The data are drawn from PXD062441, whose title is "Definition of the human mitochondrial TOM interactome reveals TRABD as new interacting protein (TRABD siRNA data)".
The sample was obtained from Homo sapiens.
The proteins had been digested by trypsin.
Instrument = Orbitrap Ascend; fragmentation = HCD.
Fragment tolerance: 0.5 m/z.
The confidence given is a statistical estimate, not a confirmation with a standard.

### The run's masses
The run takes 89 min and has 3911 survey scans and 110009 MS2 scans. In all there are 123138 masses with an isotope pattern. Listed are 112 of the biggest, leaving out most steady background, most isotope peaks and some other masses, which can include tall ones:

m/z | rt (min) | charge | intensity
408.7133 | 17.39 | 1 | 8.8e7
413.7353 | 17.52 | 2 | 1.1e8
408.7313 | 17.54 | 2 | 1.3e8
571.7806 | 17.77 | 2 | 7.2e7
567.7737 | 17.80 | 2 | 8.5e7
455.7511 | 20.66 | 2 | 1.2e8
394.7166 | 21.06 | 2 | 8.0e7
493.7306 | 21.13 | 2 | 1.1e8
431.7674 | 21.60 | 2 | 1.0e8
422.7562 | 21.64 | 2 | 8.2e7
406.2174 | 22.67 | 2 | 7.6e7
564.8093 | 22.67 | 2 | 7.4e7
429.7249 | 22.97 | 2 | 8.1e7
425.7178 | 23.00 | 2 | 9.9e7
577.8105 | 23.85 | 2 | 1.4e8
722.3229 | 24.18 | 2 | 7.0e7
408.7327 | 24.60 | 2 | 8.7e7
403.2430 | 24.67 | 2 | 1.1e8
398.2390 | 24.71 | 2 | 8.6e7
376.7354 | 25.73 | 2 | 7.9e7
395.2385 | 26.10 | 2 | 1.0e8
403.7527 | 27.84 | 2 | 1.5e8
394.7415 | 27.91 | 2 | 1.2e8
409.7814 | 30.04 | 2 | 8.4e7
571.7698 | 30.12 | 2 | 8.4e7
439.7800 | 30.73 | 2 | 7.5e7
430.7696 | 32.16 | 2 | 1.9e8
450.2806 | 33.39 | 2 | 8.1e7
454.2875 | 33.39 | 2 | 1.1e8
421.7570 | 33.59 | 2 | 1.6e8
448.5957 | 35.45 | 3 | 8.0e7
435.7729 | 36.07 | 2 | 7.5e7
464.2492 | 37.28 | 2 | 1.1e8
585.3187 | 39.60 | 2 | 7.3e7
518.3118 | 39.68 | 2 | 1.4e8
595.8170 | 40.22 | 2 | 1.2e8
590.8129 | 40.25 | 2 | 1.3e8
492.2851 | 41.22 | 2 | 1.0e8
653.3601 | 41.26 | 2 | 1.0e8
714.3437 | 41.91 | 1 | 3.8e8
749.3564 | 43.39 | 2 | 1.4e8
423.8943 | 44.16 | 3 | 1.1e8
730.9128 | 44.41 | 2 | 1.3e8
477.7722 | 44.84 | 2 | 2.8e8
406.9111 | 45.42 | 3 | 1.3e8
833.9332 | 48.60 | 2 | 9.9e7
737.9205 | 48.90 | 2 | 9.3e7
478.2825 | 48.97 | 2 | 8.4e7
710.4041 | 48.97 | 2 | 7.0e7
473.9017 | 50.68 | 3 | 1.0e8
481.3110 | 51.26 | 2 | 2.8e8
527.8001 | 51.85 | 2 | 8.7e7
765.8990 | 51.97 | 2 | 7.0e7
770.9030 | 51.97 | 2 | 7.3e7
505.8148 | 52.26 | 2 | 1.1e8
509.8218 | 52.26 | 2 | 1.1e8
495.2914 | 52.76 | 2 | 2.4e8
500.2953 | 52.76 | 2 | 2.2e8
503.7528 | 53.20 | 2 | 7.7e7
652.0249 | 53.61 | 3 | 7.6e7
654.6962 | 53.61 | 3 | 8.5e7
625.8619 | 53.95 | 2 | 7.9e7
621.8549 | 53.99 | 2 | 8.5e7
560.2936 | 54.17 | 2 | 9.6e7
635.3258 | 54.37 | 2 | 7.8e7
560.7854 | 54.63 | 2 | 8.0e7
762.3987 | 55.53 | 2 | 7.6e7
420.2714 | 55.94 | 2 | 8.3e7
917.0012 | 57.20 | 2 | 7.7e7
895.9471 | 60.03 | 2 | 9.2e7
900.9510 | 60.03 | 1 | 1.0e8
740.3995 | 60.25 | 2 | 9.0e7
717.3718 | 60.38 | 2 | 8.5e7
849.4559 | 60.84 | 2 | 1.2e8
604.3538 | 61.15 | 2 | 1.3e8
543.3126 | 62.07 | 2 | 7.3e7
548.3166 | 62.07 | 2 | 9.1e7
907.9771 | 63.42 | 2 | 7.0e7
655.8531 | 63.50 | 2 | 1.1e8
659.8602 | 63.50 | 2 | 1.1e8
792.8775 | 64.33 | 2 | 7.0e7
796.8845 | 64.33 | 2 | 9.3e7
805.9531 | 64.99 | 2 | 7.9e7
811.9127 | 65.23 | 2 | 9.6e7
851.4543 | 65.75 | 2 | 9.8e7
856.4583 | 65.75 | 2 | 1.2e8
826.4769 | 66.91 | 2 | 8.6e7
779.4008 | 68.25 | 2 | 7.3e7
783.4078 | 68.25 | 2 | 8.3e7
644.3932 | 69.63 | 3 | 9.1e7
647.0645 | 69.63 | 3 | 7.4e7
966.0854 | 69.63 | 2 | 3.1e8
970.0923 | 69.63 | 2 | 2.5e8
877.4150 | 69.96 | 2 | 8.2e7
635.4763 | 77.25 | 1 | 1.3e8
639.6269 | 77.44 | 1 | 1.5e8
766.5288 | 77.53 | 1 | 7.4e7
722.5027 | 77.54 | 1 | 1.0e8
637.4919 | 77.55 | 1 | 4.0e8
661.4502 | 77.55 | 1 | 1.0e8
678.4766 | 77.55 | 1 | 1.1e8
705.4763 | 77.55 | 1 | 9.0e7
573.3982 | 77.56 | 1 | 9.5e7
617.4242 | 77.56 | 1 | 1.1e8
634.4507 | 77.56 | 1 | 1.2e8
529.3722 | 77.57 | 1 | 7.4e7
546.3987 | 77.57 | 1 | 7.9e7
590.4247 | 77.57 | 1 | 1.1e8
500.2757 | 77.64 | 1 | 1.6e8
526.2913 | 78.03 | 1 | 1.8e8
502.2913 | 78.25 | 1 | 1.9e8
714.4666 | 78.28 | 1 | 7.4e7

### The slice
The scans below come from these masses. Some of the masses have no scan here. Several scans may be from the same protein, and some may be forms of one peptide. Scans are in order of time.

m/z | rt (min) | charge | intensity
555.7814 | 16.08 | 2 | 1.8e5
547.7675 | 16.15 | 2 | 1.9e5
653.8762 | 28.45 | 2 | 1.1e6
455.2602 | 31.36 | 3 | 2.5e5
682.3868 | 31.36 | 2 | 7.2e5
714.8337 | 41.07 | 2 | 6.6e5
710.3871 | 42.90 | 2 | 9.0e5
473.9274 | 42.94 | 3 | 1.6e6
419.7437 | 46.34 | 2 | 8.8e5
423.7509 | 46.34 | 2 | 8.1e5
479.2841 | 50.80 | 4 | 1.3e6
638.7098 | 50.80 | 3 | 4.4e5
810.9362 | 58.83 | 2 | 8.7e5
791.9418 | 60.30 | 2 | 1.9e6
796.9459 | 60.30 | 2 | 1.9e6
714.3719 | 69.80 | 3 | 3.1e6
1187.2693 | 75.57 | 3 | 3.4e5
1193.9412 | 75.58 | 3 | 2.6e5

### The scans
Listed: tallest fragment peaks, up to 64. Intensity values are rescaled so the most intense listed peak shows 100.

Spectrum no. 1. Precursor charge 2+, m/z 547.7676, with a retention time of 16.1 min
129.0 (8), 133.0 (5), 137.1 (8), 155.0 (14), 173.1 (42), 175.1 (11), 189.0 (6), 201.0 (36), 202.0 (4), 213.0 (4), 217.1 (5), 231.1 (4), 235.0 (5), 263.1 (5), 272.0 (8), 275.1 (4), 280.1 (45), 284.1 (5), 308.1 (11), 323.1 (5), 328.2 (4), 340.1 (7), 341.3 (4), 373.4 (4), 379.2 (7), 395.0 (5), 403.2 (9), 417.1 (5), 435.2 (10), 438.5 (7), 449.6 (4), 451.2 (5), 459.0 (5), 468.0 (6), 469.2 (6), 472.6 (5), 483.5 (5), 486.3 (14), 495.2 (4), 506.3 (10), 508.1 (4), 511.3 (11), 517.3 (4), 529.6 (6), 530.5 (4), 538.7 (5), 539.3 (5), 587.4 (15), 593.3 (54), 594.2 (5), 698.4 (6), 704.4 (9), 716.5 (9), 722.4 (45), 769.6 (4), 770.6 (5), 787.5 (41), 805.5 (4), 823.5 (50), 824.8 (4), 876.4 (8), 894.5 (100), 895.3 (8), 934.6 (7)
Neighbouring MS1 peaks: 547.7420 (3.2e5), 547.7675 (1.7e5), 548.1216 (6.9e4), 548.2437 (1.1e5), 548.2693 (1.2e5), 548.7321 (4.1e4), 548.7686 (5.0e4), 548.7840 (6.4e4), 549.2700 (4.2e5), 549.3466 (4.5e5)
Ion assignments: y2 (275.1), y4 (486.3), y5 (587.4), y6 (716.5), y7 (787.5), y8 (934.6), b2 (308.1), b3 (379.2), y6-H2O (698.4), a1 (133.0), a2 (280.1)
Interpretation: C[Carbamidomethyl]FAETPNKK
Conf.: high, 99%
From: 116 kDa U5 small nuclear ribonucleoprotein component (EFTUD2, Q15029)

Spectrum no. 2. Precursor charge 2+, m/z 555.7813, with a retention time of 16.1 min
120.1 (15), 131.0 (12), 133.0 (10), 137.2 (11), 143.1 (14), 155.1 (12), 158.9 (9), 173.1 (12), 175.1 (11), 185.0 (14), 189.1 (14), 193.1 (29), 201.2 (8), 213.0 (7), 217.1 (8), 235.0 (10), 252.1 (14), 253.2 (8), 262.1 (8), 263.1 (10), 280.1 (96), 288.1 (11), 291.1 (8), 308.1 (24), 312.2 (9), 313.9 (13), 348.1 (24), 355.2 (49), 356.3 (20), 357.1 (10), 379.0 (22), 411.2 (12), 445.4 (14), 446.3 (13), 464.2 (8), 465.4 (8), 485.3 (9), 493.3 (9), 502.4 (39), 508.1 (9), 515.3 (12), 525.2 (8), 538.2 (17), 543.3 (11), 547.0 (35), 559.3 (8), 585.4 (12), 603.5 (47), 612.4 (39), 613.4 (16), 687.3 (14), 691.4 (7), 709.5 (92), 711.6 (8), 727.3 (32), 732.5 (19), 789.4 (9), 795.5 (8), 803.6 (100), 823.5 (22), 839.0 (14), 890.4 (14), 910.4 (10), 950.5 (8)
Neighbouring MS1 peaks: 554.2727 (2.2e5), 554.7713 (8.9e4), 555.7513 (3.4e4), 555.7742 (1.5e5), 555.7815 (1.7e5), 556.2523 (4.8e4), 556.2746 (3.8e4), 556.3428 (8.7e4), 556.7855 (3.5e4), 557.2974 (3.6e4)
Relative to scan 1, the neutral mass is about 16.03 Da heavier. The peaks in common include that scan's b2. Moved by the same mass: that scan's y4 to 502.4, y5 to 603.5, y6 to 732.5, y7 to 803.6, y8 to 950.5.
Ion assignments: y1 (155.1), y4 (502.4), y5 (603.5), y6 (732.5), y7 (803.6), y8 (950.5), b2 (308.1), a2 (280.1), parent-H2O++ (547.0), immonium F (120.1)
Interpretation: C[Carbamidomethyl]FAETPNK[Label:13C(6)15N(2)]K[Label:13C(6)15N(2)]
Conf.: high, 99%
From: 116 kDa U5 small nuclear ribonucleoprotein component (EFTUD2, Q15029)

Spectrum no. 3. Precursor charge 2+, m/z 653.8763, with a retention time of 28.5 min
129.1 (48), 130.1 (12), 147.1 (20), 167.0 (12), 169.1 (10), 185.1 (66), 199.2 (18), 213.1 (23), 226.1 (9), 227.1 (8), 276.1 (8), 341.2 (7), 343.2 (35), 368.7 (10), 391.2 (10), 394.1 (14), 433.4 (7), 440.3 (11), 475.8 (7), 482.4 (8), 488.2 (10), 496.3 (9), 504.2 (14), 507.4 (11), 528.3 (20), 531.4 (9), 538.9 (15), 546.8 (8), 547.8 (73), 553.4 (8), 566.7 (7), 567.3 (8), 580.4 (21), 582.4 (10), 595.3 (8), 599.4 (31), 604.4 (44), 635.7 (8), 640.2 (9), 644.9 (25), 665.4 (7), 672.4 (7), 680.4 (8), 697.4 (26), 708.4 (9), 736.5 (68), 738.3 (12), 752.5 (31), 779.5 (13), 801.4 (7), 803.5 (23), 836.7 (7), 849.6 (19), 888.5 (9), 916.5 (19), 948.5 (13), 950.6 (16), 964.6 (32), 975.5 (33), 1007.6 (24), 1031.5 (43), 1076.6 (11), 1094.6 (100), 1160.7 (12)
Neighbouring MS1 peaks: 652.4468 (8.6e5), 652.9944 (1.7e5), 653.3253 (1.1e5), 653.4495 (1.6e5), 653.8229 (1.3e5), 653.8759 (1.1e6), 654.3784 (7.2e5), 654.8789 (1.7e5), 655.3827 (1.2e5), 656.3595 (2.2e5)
Ion assignments: y1 (147.1), y3 (343.2), y5 (528.3), y6 (599.4), y7 (736.5), y7++ (368.7), y8 (849.6), y9 (950.6), y9++ (475.8), y10 (1007.6), y10++ (504.2), y11 (1094.6), y11++ (547.8), y12++ (604.4), b2 (213.1), b7 (708.4), b8 (779.5), b9 (836.7), b10 (964.6), b11++ (531.4), b12 (1160.7), y1-H2O (129.1), y6-NH3 (582.4), y11-H2O (1076.6), b5-H2O (440.3), b6-H2O (553.4), a2 (185.1), a7 (680.4), parent-H2O++ (644.9)
Interpretation: VLSGTIHAGQPVK
Conf.: high, 99%
From: 116 kDa U5 small nuclear ribonucleoprotein component (EFTUD2, Q15029)

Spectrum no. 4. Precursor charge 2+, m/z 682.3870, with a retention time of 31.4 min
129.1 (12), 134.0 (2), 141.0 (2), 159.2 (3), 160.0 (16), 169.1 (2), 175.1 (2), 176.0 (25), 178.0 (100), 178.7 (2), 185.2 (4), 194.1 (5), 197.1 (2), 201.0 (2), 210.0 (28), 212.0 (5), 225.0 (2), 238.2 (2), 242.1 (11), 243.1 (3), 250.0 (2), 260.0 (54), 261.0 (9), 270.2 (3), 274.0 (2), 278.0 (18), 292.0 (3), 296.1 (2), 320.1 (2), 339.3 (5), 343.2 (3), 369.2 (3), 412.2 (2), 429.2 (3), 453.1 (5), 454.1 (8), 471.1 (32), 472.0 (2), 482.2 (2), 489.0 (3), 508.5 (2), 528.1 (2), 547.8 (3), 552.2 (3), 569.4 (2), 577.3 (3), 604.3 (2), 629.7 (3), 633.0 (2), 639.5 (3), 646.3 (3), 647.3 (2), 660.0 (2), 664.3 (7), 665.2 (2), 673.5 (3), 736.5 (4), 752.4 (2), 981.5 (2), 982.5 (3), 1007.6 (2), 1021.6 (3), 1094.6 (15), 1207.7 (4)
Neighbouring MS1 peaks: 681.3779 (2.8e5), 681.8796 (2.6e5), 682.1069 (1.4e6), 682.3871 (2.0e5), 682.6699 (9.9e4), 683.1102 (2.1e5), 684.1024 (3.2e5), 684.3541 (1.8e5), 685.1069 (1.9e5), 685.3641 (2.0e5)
Against scan 3, this peptide measures about 57.02 Da heavier. Recurring here: scan 3's y3, y7, y11 and y11++. Moved by the same mass: scan 3's b2 to 270.2, b10 to 1021.6.
Ion assignments: y3 (343.2), y4 (471.1), y7 (736.5), y11 (1094.6), y11++ (547.8), y12 (1207.7), b2 (270.2), b10 (1021.6), b3-H2O (339.3), a2 (242.1), a1 or y1-H2O (129.1), parent-H2O++ (673.5), y4 isotope (472.0)
Interpretation: [Carbamidomethyl]-VLSGTIHAGQPVK
Conf.: fairly high, 85%
From: 116 kDa U5 small nuclear ribonucleoprotein component (EFTUD2, Q15029)

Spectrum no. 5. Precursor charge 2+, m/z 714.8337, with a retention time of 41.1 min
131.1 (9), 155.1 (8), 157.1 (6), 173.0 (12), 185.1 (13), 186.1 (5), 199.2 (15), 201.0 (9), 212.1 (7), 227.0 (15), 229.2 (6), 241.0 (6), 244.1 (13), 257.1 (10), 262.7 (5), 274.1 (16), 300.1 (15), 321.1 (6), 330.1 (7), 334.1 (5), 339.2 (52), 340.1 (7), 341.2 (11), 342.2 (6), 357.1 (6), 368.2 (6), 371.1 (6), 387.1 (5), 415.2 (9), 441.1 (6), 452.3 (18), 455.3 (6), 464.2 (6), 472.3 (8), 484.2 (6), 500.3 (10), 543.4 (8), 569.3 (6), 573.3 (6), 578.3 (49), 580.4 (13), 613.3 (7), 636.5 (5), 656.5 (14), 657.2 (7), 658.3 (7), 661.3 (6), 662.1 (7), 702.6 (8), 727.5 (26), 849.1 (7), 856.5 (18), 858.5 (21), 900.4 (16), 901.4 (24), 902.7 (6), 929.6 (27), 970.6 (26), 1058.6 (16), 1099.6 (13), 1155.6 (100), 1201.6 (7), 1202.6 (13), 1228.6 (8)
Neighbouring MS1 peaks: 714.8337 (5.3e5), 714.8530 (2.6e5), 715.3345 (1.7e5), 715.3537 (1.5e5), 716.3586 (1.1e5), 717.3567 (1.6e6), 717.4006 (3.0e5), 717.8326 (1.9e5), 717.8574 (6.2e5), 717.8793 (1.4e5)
Ion assignments: y1 (185.1), y3 (339.2), y4 (452.3), y5 (580.4), y6 (727.5), y7 (856.5), y8 (970.6), y9 (1099.6), y10 (1228.6), b2 (201.0), b3 (330.1), b5 (573.3), b4-H2O (441.1), a2 (173.0)
Interpretation: AEEENEFQIPGR[Label:13C(6)15N(4)]
Conf.: high, 99%
From: Spartin (SPART, Q8N0X7)

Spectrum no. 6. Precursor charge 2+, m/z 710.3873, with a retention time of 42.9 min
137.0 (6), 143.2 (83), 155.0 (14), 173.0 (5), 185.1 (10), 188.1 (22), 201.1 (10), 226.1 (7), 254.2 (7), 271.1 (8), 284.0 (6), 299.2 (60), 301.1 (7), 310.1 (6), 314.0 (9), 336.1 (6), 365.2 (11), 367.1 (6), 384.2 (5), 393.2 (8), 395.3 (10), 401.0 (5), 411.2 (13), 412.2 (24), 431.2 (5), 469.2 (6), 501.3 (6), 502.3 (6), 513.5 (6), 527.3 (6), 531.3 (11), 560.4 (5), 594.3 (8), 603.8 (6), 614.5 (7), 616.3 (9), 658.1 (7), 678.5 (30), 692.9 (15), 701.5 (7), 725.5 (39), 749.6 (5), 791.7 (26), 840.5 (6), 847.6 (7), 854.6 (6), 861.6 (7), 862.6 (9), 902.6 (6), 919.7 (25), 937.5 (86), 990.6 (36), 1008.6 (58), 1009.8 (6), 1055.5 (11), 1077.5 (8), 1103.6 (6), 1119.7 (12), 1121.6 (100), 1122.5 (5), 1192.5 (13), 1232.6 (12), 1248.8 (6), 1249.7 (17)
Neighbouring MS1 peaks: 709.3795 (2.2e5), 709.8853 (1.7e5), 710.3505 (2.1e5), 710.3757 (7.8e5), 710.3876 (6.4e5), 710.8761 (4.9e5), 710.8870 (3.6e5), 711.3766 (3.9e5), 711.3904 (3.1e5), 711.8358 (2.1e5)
Ion assignments: y3 (365.2), y4 (531.3), y5 (678.5), y6 (791.7), y7 (919.7), y8 (990.6), y9 (1119.7), y9++ (560.4), y10 (1248.8), b3 (301.1), b5 (501.3), b9 (1055.5), y7-NH3 (902.6), b3-NH3 (284.0), b4-H2O (412.2), b2-NH3 or y1 (155.0), parent-H2O++ (701.5)
Interpretation: GNEEAQIFR[Label:13C(6)15N(4)]PLK[Label:13C(6)15N(2)]
Conf.: high, 99%
From: 116 kDa U5 small nuclear ribonucleoprotein component (EFTUD2, Q15029)

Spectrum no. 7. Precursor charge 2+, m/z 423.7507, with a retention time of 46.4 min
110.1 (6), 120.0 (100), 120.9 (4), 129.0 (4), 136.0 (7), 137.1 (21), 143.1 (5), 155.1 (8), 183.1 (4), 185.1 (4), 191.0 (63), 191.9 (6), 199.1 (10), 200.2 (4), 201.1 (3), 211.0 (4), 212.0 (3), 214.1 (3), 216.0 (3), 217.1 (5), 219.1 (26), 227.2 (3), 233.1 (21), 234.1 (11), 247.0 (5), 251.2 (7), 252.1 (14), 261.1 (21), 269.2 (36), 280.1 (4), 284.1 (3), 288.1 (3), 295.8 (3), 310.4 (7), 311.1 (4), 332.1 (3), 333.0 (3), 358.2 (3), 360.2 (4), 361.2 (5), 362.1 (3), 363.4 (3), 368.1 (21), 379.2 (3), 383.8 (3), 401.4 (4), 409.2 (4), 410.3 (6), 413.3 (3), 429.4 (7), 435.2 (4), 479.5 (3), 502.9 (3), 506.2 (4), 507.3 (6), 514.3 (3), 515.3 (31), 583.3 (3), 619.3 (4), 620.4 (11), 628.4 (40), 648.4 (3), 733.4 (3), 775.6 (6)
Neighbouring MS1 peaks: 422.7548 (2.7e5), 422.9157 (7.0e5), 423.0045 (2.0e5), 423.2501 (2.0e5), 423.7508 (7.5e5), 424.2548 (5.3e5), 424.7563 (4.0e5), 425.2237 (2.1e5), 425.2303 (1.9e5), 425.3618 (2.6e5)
Ion assignments: y1 (155.1), y2 (269.2), y3 (368.1), y4 (515.3), y5 (628.4), b2 (219.1), y1-H2O (137.1), y2-NH3 (252.1), a2 (191.0), immonium F (120.0)
Interpretation: AFLFVNK[Label:13C(6)15N(2)]
Conf.: high, 99%
From: Spartin (SPART, Q8N0X7)

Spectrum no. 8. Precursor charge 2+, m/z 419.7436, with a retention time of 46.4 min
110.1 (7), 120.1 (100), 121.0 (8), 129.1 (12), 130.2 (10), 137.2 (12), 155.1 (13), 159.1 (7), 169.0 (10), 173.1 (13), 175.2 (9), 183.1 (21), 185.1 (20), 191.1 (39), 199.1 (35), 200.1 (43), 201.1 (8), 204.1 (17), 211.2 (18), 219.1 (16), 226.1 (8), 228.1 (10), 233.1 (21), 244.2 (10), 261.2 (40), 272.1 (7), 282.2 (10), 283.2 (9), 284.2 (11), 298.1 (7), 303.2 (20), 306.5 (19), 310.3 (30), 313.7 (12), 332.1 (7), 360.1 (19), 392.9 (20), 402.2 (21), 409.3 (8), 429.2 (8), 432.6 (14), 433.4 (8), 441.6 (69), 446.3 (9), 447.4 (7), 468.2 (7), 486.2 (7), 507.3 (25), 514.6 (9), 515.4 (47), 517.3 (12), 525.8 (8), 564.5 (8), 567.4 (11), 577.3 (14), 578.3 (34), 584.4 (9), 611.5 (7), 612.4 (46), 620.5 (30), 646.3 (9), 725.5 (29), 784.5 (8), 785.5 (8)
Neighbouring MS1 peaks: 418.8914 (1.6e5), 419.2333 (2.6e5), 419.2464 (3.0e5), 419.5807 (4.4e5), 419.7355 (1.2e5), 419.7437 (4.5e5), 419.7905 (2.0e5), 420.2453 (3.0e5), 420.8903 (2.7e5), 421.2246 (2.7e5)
Against scan 7, this peptide measures about 8.01 Da lighter. Recurring here: scan 7's b2. Moved by the same mass: that scan's y2 to 261.2, y3 to 360.1, y4 to 507.3, y5 to 620.5.
Ion assignments: y2 (261.2), y3 (360.1), y4 (507.3), y5 (620.5), b2 (219.1), b3 (332.1), b5 (578.3), y1-H2O (129.1), a2 (191.1), immonium F (120.1)
Interpretation: AFLFVNK
Conf.: fairly high, 85%
From: Spartin (SPART, Q8N0X7)

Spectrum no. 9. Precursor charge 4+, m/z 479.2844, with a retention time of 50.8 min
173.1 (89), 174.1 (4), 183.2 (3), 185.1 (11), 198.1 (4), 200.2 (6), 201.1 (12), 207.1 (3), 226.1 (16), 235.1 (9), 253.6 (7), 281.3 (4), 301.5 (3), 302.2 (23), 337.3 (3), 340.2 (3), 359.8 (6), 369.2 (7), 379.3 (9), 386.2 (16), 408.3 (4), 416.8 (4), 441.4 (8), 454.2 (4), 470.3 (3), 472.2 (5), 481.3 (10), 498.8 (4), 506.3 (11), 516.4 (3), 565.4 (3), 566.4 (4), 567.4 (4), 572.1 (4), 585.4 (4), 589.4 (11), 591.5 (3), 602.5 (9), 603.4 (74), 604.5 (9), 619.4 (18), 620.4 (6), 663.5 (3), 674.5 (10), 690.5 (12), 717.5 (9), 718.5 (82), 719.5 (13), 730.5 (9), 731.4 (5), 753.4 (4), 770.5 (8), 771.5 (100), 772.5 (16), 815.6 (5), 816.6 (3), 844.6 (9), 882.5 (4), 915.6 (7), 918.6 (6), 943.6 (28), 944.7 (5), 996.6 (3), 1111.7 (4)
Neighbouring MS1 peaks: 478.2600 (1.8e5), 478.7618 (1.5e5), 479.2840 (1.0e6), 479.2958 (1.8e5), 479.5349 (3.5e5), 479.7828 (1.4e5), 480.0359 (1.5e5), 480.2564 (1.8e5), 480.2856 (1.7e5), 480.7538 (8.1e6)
Ion assignments: y1 (185.1), y3 (369.2), y4 (506.3), y5 (603.4), y5++ (302.2), y6 (674.5), y7 (771.5), y9 (996.6), y9++ (498.8), b2 (201.1), b8 (918.6), y5-H2O (585.4), y7-H2O (753.4), y8-NH3 (882.5), b2-H2O (183.2), a2 (173.1), y7++ or b7-H2O++ (386.2), y5 isotope (604.5), y7 isotope (772.5)
Interpretation: SIVIR[Label:13C(6)15N(4)]PLEPQPAPHLAR[Label:13C(6)15N(4)]
Conf.: high, 99%
From: 116 kDa U5 small nuclear ribonucleoprotein component (EFTUD2, Q15029)

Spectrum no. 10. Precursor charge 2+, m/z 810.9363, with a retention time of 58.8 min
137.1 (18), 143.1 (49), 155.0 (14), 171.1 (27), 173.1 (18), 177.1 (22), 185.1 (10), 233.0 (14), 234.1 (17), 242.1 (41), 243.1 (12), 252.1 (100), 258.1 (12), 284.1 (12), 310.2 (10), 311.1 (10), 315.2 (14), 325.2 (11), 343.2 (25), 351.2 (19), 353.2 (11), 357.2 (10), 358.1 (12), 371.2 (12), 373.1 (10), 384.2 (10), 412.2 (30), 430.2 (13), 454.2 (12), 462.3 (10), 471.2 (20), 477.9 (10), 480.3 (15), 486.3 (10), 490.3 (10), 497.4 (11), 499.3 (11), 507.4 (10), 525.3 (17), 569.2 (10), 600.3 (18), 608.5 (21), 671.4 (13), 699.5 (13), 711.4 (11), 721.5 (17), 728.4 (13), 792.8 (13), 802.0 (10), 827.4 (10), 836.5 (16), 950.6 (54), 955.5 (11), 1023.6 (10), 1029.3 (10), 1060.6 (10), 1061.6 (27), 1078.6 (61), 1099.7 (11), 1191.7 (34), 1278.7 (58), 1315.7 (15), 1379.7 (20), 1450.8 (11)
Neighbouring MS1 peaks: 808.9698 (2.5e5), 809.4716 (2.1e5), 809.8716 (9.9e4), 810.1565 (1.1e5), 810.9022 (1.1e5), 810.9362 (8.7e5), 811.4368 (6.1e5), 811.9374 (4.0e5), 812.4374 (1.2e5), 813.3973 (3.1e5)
Ion assignments: y1 (155.0), y2 (252.1), y3 (351.2), y4 (480.3), y5 (608.5), y6 (721.5), y7 (836.5), y8 (950.6), y9 (1078.6), y10 (1191.7), y11 (1278.7), y12 (1379.7), y13 (1450.8), b2 (171.1), b3 (242.1), b4 (343.2), b5 (430.2), b7 (671.4), y1-H2O (137.1), y2-H2O (234.1), y4-H2O (462.3), y9-H2O (1060.6), y9-NH3 (1061.6), b4-H2O (325.2), b5-H2O (412.2), b6-H2O (525.3), a2 (143.1), a4 (315.2), parent-H2O++ (802.0)
Interpretation: GLATSLQNDLQEVPK[Label:13C(6)15N(2)]
Conf.: high, 99%
From: Spartin (SPART, Q8N0X7)

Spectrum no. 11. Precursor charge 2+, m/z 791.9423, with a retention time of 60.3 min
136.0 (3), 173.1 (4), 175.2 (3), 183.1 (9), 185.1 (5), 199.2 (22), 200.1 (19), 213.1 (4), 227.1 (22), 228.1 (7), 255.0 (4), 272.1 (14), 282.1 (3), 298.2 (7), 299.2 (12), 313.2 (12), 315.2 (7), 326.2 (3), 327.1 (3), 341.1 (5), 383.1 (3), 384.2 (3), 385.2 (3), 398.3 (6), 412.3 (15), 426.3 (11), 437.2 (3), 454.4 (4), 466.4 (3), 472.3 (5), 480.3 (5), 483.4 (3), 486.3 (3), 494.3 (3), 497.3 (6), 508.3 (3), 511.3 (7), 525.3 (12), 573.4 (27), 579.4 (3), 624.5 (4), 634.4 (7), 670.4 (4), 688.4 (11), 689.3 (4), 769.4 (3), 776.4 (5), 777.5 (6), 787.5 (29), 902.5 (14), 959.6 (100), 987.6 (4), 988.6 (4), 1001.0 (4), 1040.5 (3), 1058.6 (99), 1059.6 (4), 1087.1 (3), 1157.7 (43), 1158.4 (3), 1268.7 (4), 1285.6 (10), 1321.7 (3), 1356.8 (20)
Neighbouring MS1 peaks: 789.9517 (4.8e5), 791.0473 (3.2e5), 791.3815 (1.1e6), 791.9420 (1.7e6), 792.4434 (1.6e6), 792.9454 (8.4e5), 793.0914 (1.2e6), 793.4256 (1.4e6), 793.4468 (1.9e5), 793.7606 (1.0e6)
Ion assignments: y1 (175.2), y2 (272.1), y4 (472.3), y5 (573.4), y6 (688.4), y7 (787.5), y8 (902.5), y9 (959.6), y9++ (480.3), y10 (1058.6), y11 (1157.7), y11++ (579.4), y12 (1285.6), y13 (1356.8), b2 (227.1), b3 (298.2), b4 (426.3), b5 (525.3), b6 (624.5), y4-H2O (454.4), y6-H2O (670.4), y7-H2O (769.4), y10-H2O (1040.5), y12-NH3 (1268.7), b5-NH3 (508.3), a2 (199.2), a4 (398.3), y6 isotope (689.3), y10 isotope (1059.6)
Interpretation: ILAQVVGDVDTSLPR
Conf.: high, 99%
From: 116 kDa U5 small nuclear ribonucleoprotein component (EFTUD2, Q15029)

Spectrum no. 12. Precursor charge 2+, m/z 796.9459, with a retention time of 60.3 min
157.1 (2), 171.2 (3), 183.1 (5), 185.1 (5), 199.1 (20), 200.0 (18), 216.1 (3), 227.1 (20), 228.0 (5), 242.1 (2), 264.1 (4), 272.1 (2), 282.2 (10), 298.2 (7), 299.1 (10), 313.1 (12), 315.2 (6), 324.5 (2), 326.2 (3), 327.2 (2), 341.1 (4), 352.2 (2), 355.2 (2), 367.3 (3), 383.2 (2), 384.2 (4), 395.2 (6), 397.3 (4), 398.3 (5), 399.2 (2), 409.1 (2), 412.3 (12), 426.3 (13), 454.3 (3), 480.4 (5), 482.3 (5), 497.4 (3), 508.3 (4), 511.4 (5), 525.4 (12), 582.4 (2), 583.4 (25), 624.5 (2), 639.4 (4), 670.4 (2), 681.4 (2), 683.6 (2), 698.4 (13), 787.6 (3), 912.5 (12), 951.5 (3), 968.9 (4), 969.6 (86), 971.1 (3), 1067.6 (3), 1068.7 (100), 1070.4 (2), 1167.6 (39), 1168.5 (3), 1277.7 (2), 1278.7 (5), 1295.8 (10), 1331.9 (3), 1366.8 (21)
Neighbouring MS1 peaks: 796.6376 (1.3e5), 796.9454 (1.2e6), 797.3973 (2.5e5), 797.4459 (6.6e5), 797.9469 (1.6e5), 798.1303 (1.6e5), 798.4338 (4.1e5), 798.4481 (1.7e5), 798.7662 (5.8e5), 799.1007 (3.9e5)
Against scan 11, the neutral mass is about 10.01 Da heavier. Shared peaks include that scan's b2, b3, b4, b5 and b6. Moved by the same mass: that scan's y1 to 185.1, y2 to 282.2, y4 to 482.3, y5 to 583.4, y6 to 698.4.
Ion assignments: y1 (185.1), y2 (282.2), y3 (395.2), y4 (482.3), y5 (583.4), y6 (698.4), y8 (912.5), y9 (969.6), y10 (1068.7), y11 (1167.6), y12 (1295.8), y13 (1366.8), b2 (227.1), b3 (298.2), b4 (426.3), b5 (525.4), b6 (624.5), y2-H2O (264.1), y9-H2O (951.5), y12-H2O (1277.7), y12-NH3 (1278.7), b5-NH3 (508.3), a2 (199.1), a4 (398.3), a5 (497.4), y11 isotope (1168.5)
Interpretation: ILAQVVGDVDTSLPR[Label:13C(6)15N(4)]
Conf.: high, 99%
From: 116 kDa U5 small nuclear ribonucleoprotein component (EFTUD2, Q15029)

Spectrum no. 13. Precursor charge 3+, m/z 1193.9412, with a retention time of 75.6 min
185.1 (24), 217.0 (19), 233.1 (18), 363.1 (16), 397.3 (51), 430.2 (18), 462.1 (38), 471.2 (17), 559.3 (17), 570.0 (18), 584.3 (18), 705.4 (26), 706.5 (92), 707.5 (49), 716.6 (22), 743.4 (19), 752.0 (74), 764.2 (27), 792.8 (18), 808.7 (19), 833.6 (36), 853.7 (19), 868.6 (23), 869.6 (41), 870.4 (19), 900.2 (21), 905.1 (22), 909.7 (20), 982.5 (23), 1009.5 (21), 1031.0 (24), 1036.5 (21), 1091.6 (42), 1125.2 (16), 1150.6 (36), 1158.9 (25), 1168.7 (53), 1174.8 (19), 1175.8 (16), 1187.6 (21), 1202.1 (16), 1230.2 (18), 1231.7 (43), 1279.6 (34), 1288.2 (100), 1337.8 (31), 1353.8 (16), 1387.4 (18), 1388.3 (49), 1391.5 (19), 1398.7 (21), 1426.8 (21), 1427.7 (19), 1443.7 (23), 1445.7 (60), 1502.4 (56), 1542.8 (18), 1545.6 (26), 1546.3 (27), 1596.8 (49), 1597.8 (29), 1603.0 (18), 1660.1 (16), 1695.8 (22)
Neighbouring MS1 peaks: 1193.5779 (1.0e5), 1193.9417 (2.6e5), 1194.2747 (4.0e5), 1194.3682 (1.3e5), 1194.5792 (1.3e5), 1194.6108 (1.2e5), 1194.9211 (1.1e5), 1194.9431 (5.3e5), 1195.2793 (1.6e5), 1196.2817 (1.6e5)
Ion assignments: y1 (185.1), y3 (397.3), y6 (706.5), y7 (869.6), y8 (982.5), y9 (1168.7), y11 (1443.7), y12 (1542.8), y18++ (1091.6), y19++ (1174.8), y20++ (1231.7), y21++ (1288.2), y22++ (1337.8), y23++ (1388.3), y24++ (1445.7), y25++ (1502.4), y26+++ (1031.0), y27++ (1603.0), b12 (1398.7), y11-NH3 (1426.8), b5-H2O (559.3), y6 isotope (707.5), y7 isotope (870.4), y11-NH3 isotope (1427.7)
Interpretation: FLDNSLDTVLNR[Label:13C(6)15N(4)]PPGFLQVC[Carbamidomethyl]DWLYPLVPDR[Label:13C(6)15N(4)]
Conf.: high, 99%
From: Spartin (SPART, Q8N0X7)

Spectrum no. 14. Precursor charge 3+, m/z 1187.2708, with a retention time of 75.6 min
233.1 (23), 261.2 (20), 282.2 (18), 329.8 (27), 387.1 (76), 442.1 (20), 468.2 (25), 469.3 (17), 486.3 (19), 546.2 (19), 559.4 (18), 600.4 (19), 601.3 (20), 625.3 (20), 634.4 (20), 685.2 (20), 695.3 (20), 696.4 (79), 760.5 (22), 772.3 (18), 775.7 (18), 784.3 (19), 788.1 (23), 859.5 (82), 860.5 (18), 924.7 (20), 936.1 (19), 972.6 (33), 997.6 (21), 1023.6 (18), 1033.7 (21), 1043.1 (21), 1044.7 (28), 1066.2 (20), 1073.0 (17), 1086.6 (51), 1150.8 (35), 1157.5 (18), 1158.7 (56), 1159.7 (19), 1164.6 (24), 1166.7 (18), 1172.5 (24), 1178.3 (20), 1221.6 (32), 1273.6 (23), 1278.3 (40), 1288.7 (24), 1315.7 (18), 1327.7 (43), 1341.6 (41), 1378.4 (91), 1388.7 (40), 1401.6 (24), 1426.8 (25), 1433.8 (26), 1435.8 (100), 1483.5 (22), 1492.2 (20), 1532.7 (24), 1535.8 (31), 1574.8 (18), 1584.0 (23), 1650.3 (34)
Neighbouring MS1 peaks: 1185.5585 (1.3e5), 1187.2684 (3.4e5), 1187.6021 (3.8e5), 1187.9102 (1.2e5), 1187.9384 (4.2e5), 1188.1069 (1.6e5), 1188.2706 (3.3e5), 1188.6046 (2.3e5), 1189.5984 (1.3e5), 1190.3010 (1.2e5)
Compared with scan 13, the neutral mass is about 20.01 Da lighter. Shifted by that mass, divided by the ion's charge: that scan's y19++ to 1164.6, y20++ to 1221.6, y21++ to 1278.3, y22++ to 1327.7, y23++ to 1378.4.
Ion assignments: y3 (387.1), y4 (486.3), y6 (696.4), y7 (859.5), y8 (972.6), y9 (1158.7), y10 (1273.6), y11 (1433.8), y12 (1532.7), y18++ (1086.6), y19++ (1164.6), y20++ (1221.6), y21++ (1278.3), y22++ (1327.7), y23++ (1378.4), y24++ (1435.8), y25++ (1492.2), y26++ (1535.8), y28++ (1650.3), b2 (261.2), b12 (1388.7), b12++ (695.3), y4-H2O (468.2), y24-H2O++ (1426.8), y25-H2O++ (1483.5), y27-H2O++ (1584.0), a2 (233.1), y7 isotope (860.5), y9 isotope (1159.7)
Interpretation: FLDNSLDTVLNRPPGFLQVC[Carbamidomethyl]DWLYPLVPDR
Conf.: high, 99%
From: Spartin (SPART, Q8N0X7)

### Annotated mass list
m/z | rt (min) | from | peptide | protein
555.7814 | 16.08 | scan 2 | C[Carbamidomethyl]FAETPNK[Label:13C(6)15N(2)]K[Label:13C(6)15N(2)] | EFTUD2
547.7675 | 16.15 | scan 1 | C[Carbamidomethyl]FAETPNKK | EFTUD2
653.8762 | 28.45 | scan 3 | VLSGTIHAGQPVK | EFTUD2
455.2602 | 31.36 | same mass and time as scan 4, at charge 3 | [Carbamidomethyl]-VLSGTIHAGQPVK | EFTUD2
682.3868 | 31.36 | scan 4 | [Carbamidomethyl]-VLSGTIHAGQPVK | EFTUD2
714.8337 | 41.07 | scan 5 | AEEENEFQIPGR[Label:13C(6)15N(4)] | SPART
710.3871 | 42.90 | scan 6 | GNEEAQIFR[Label:13C(6)15N(4)]PLK[Label:13C(6)15N(2)] | EFTUD2
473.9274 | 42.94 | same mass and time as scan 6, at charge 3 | GNEEAQIFR[Label:13C(6)15N(4)]PLK[Label:13C(6)15N(2)] | EFTUD2
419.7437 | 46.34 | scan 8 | AFLFVNK | SPART
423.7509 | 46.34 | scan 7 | AFLFVNK[Label:13C(6)15N(2)] | SPART
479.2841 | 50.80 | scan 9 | SIVIR[Label:13C(6)15N(4)]PLEPQPAPHLAR[Label:13C(6)15N(4)] | EFTUD2
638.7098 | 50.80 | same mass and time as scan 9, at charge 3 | SIVIR[Label:13C(6)15N(4)]PLEPQPAPHLAR[Label:13C(6)15N(4)] | EFTUD2
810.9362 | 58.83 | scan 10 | GLATSLQNDLQEVPK[Label:13C(6)15N(2)] | SPART
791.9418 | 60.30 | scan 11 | ILAQVVGDVDTSLPR | EFTUD2
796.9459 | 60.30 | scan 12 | ILAQVVGDVDTSLPR[Label:13C(6)15N(4)] | EFTUD2
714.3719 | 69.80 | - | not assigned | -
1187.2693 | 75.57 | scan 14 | FLDNSLDTVLNRPPGFLQVC[Carbamidomethyl]DWLYPLVPDR | SPART
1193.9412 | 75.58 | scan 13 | FLDNSLDTVLNR[Label:13C(6)15N(4)]PPGFLQVC[Carbamidomethyl]DWLYPLVPDR[Label:13C(6)15N(4)] | SPART

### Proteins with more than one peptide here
- Scans 1, 2, 3, 4, 6, 9, 11 and 12: 5 peptides of 116 kDa U5 small nuclear ribonucleoprotein component (EFTUD2, Q15029). These scans cover residues 380-394, 496-508, 570-581, 674-682 and 915-931 of its 972 residues.
- Scans 5, 7, 8, 10, 13 and 14: 4 peptides of Spartin (SPART, Q8N0X7). These scans cover residues 23-29, 98-112, 253-282 and 342-353 of its 666 residues.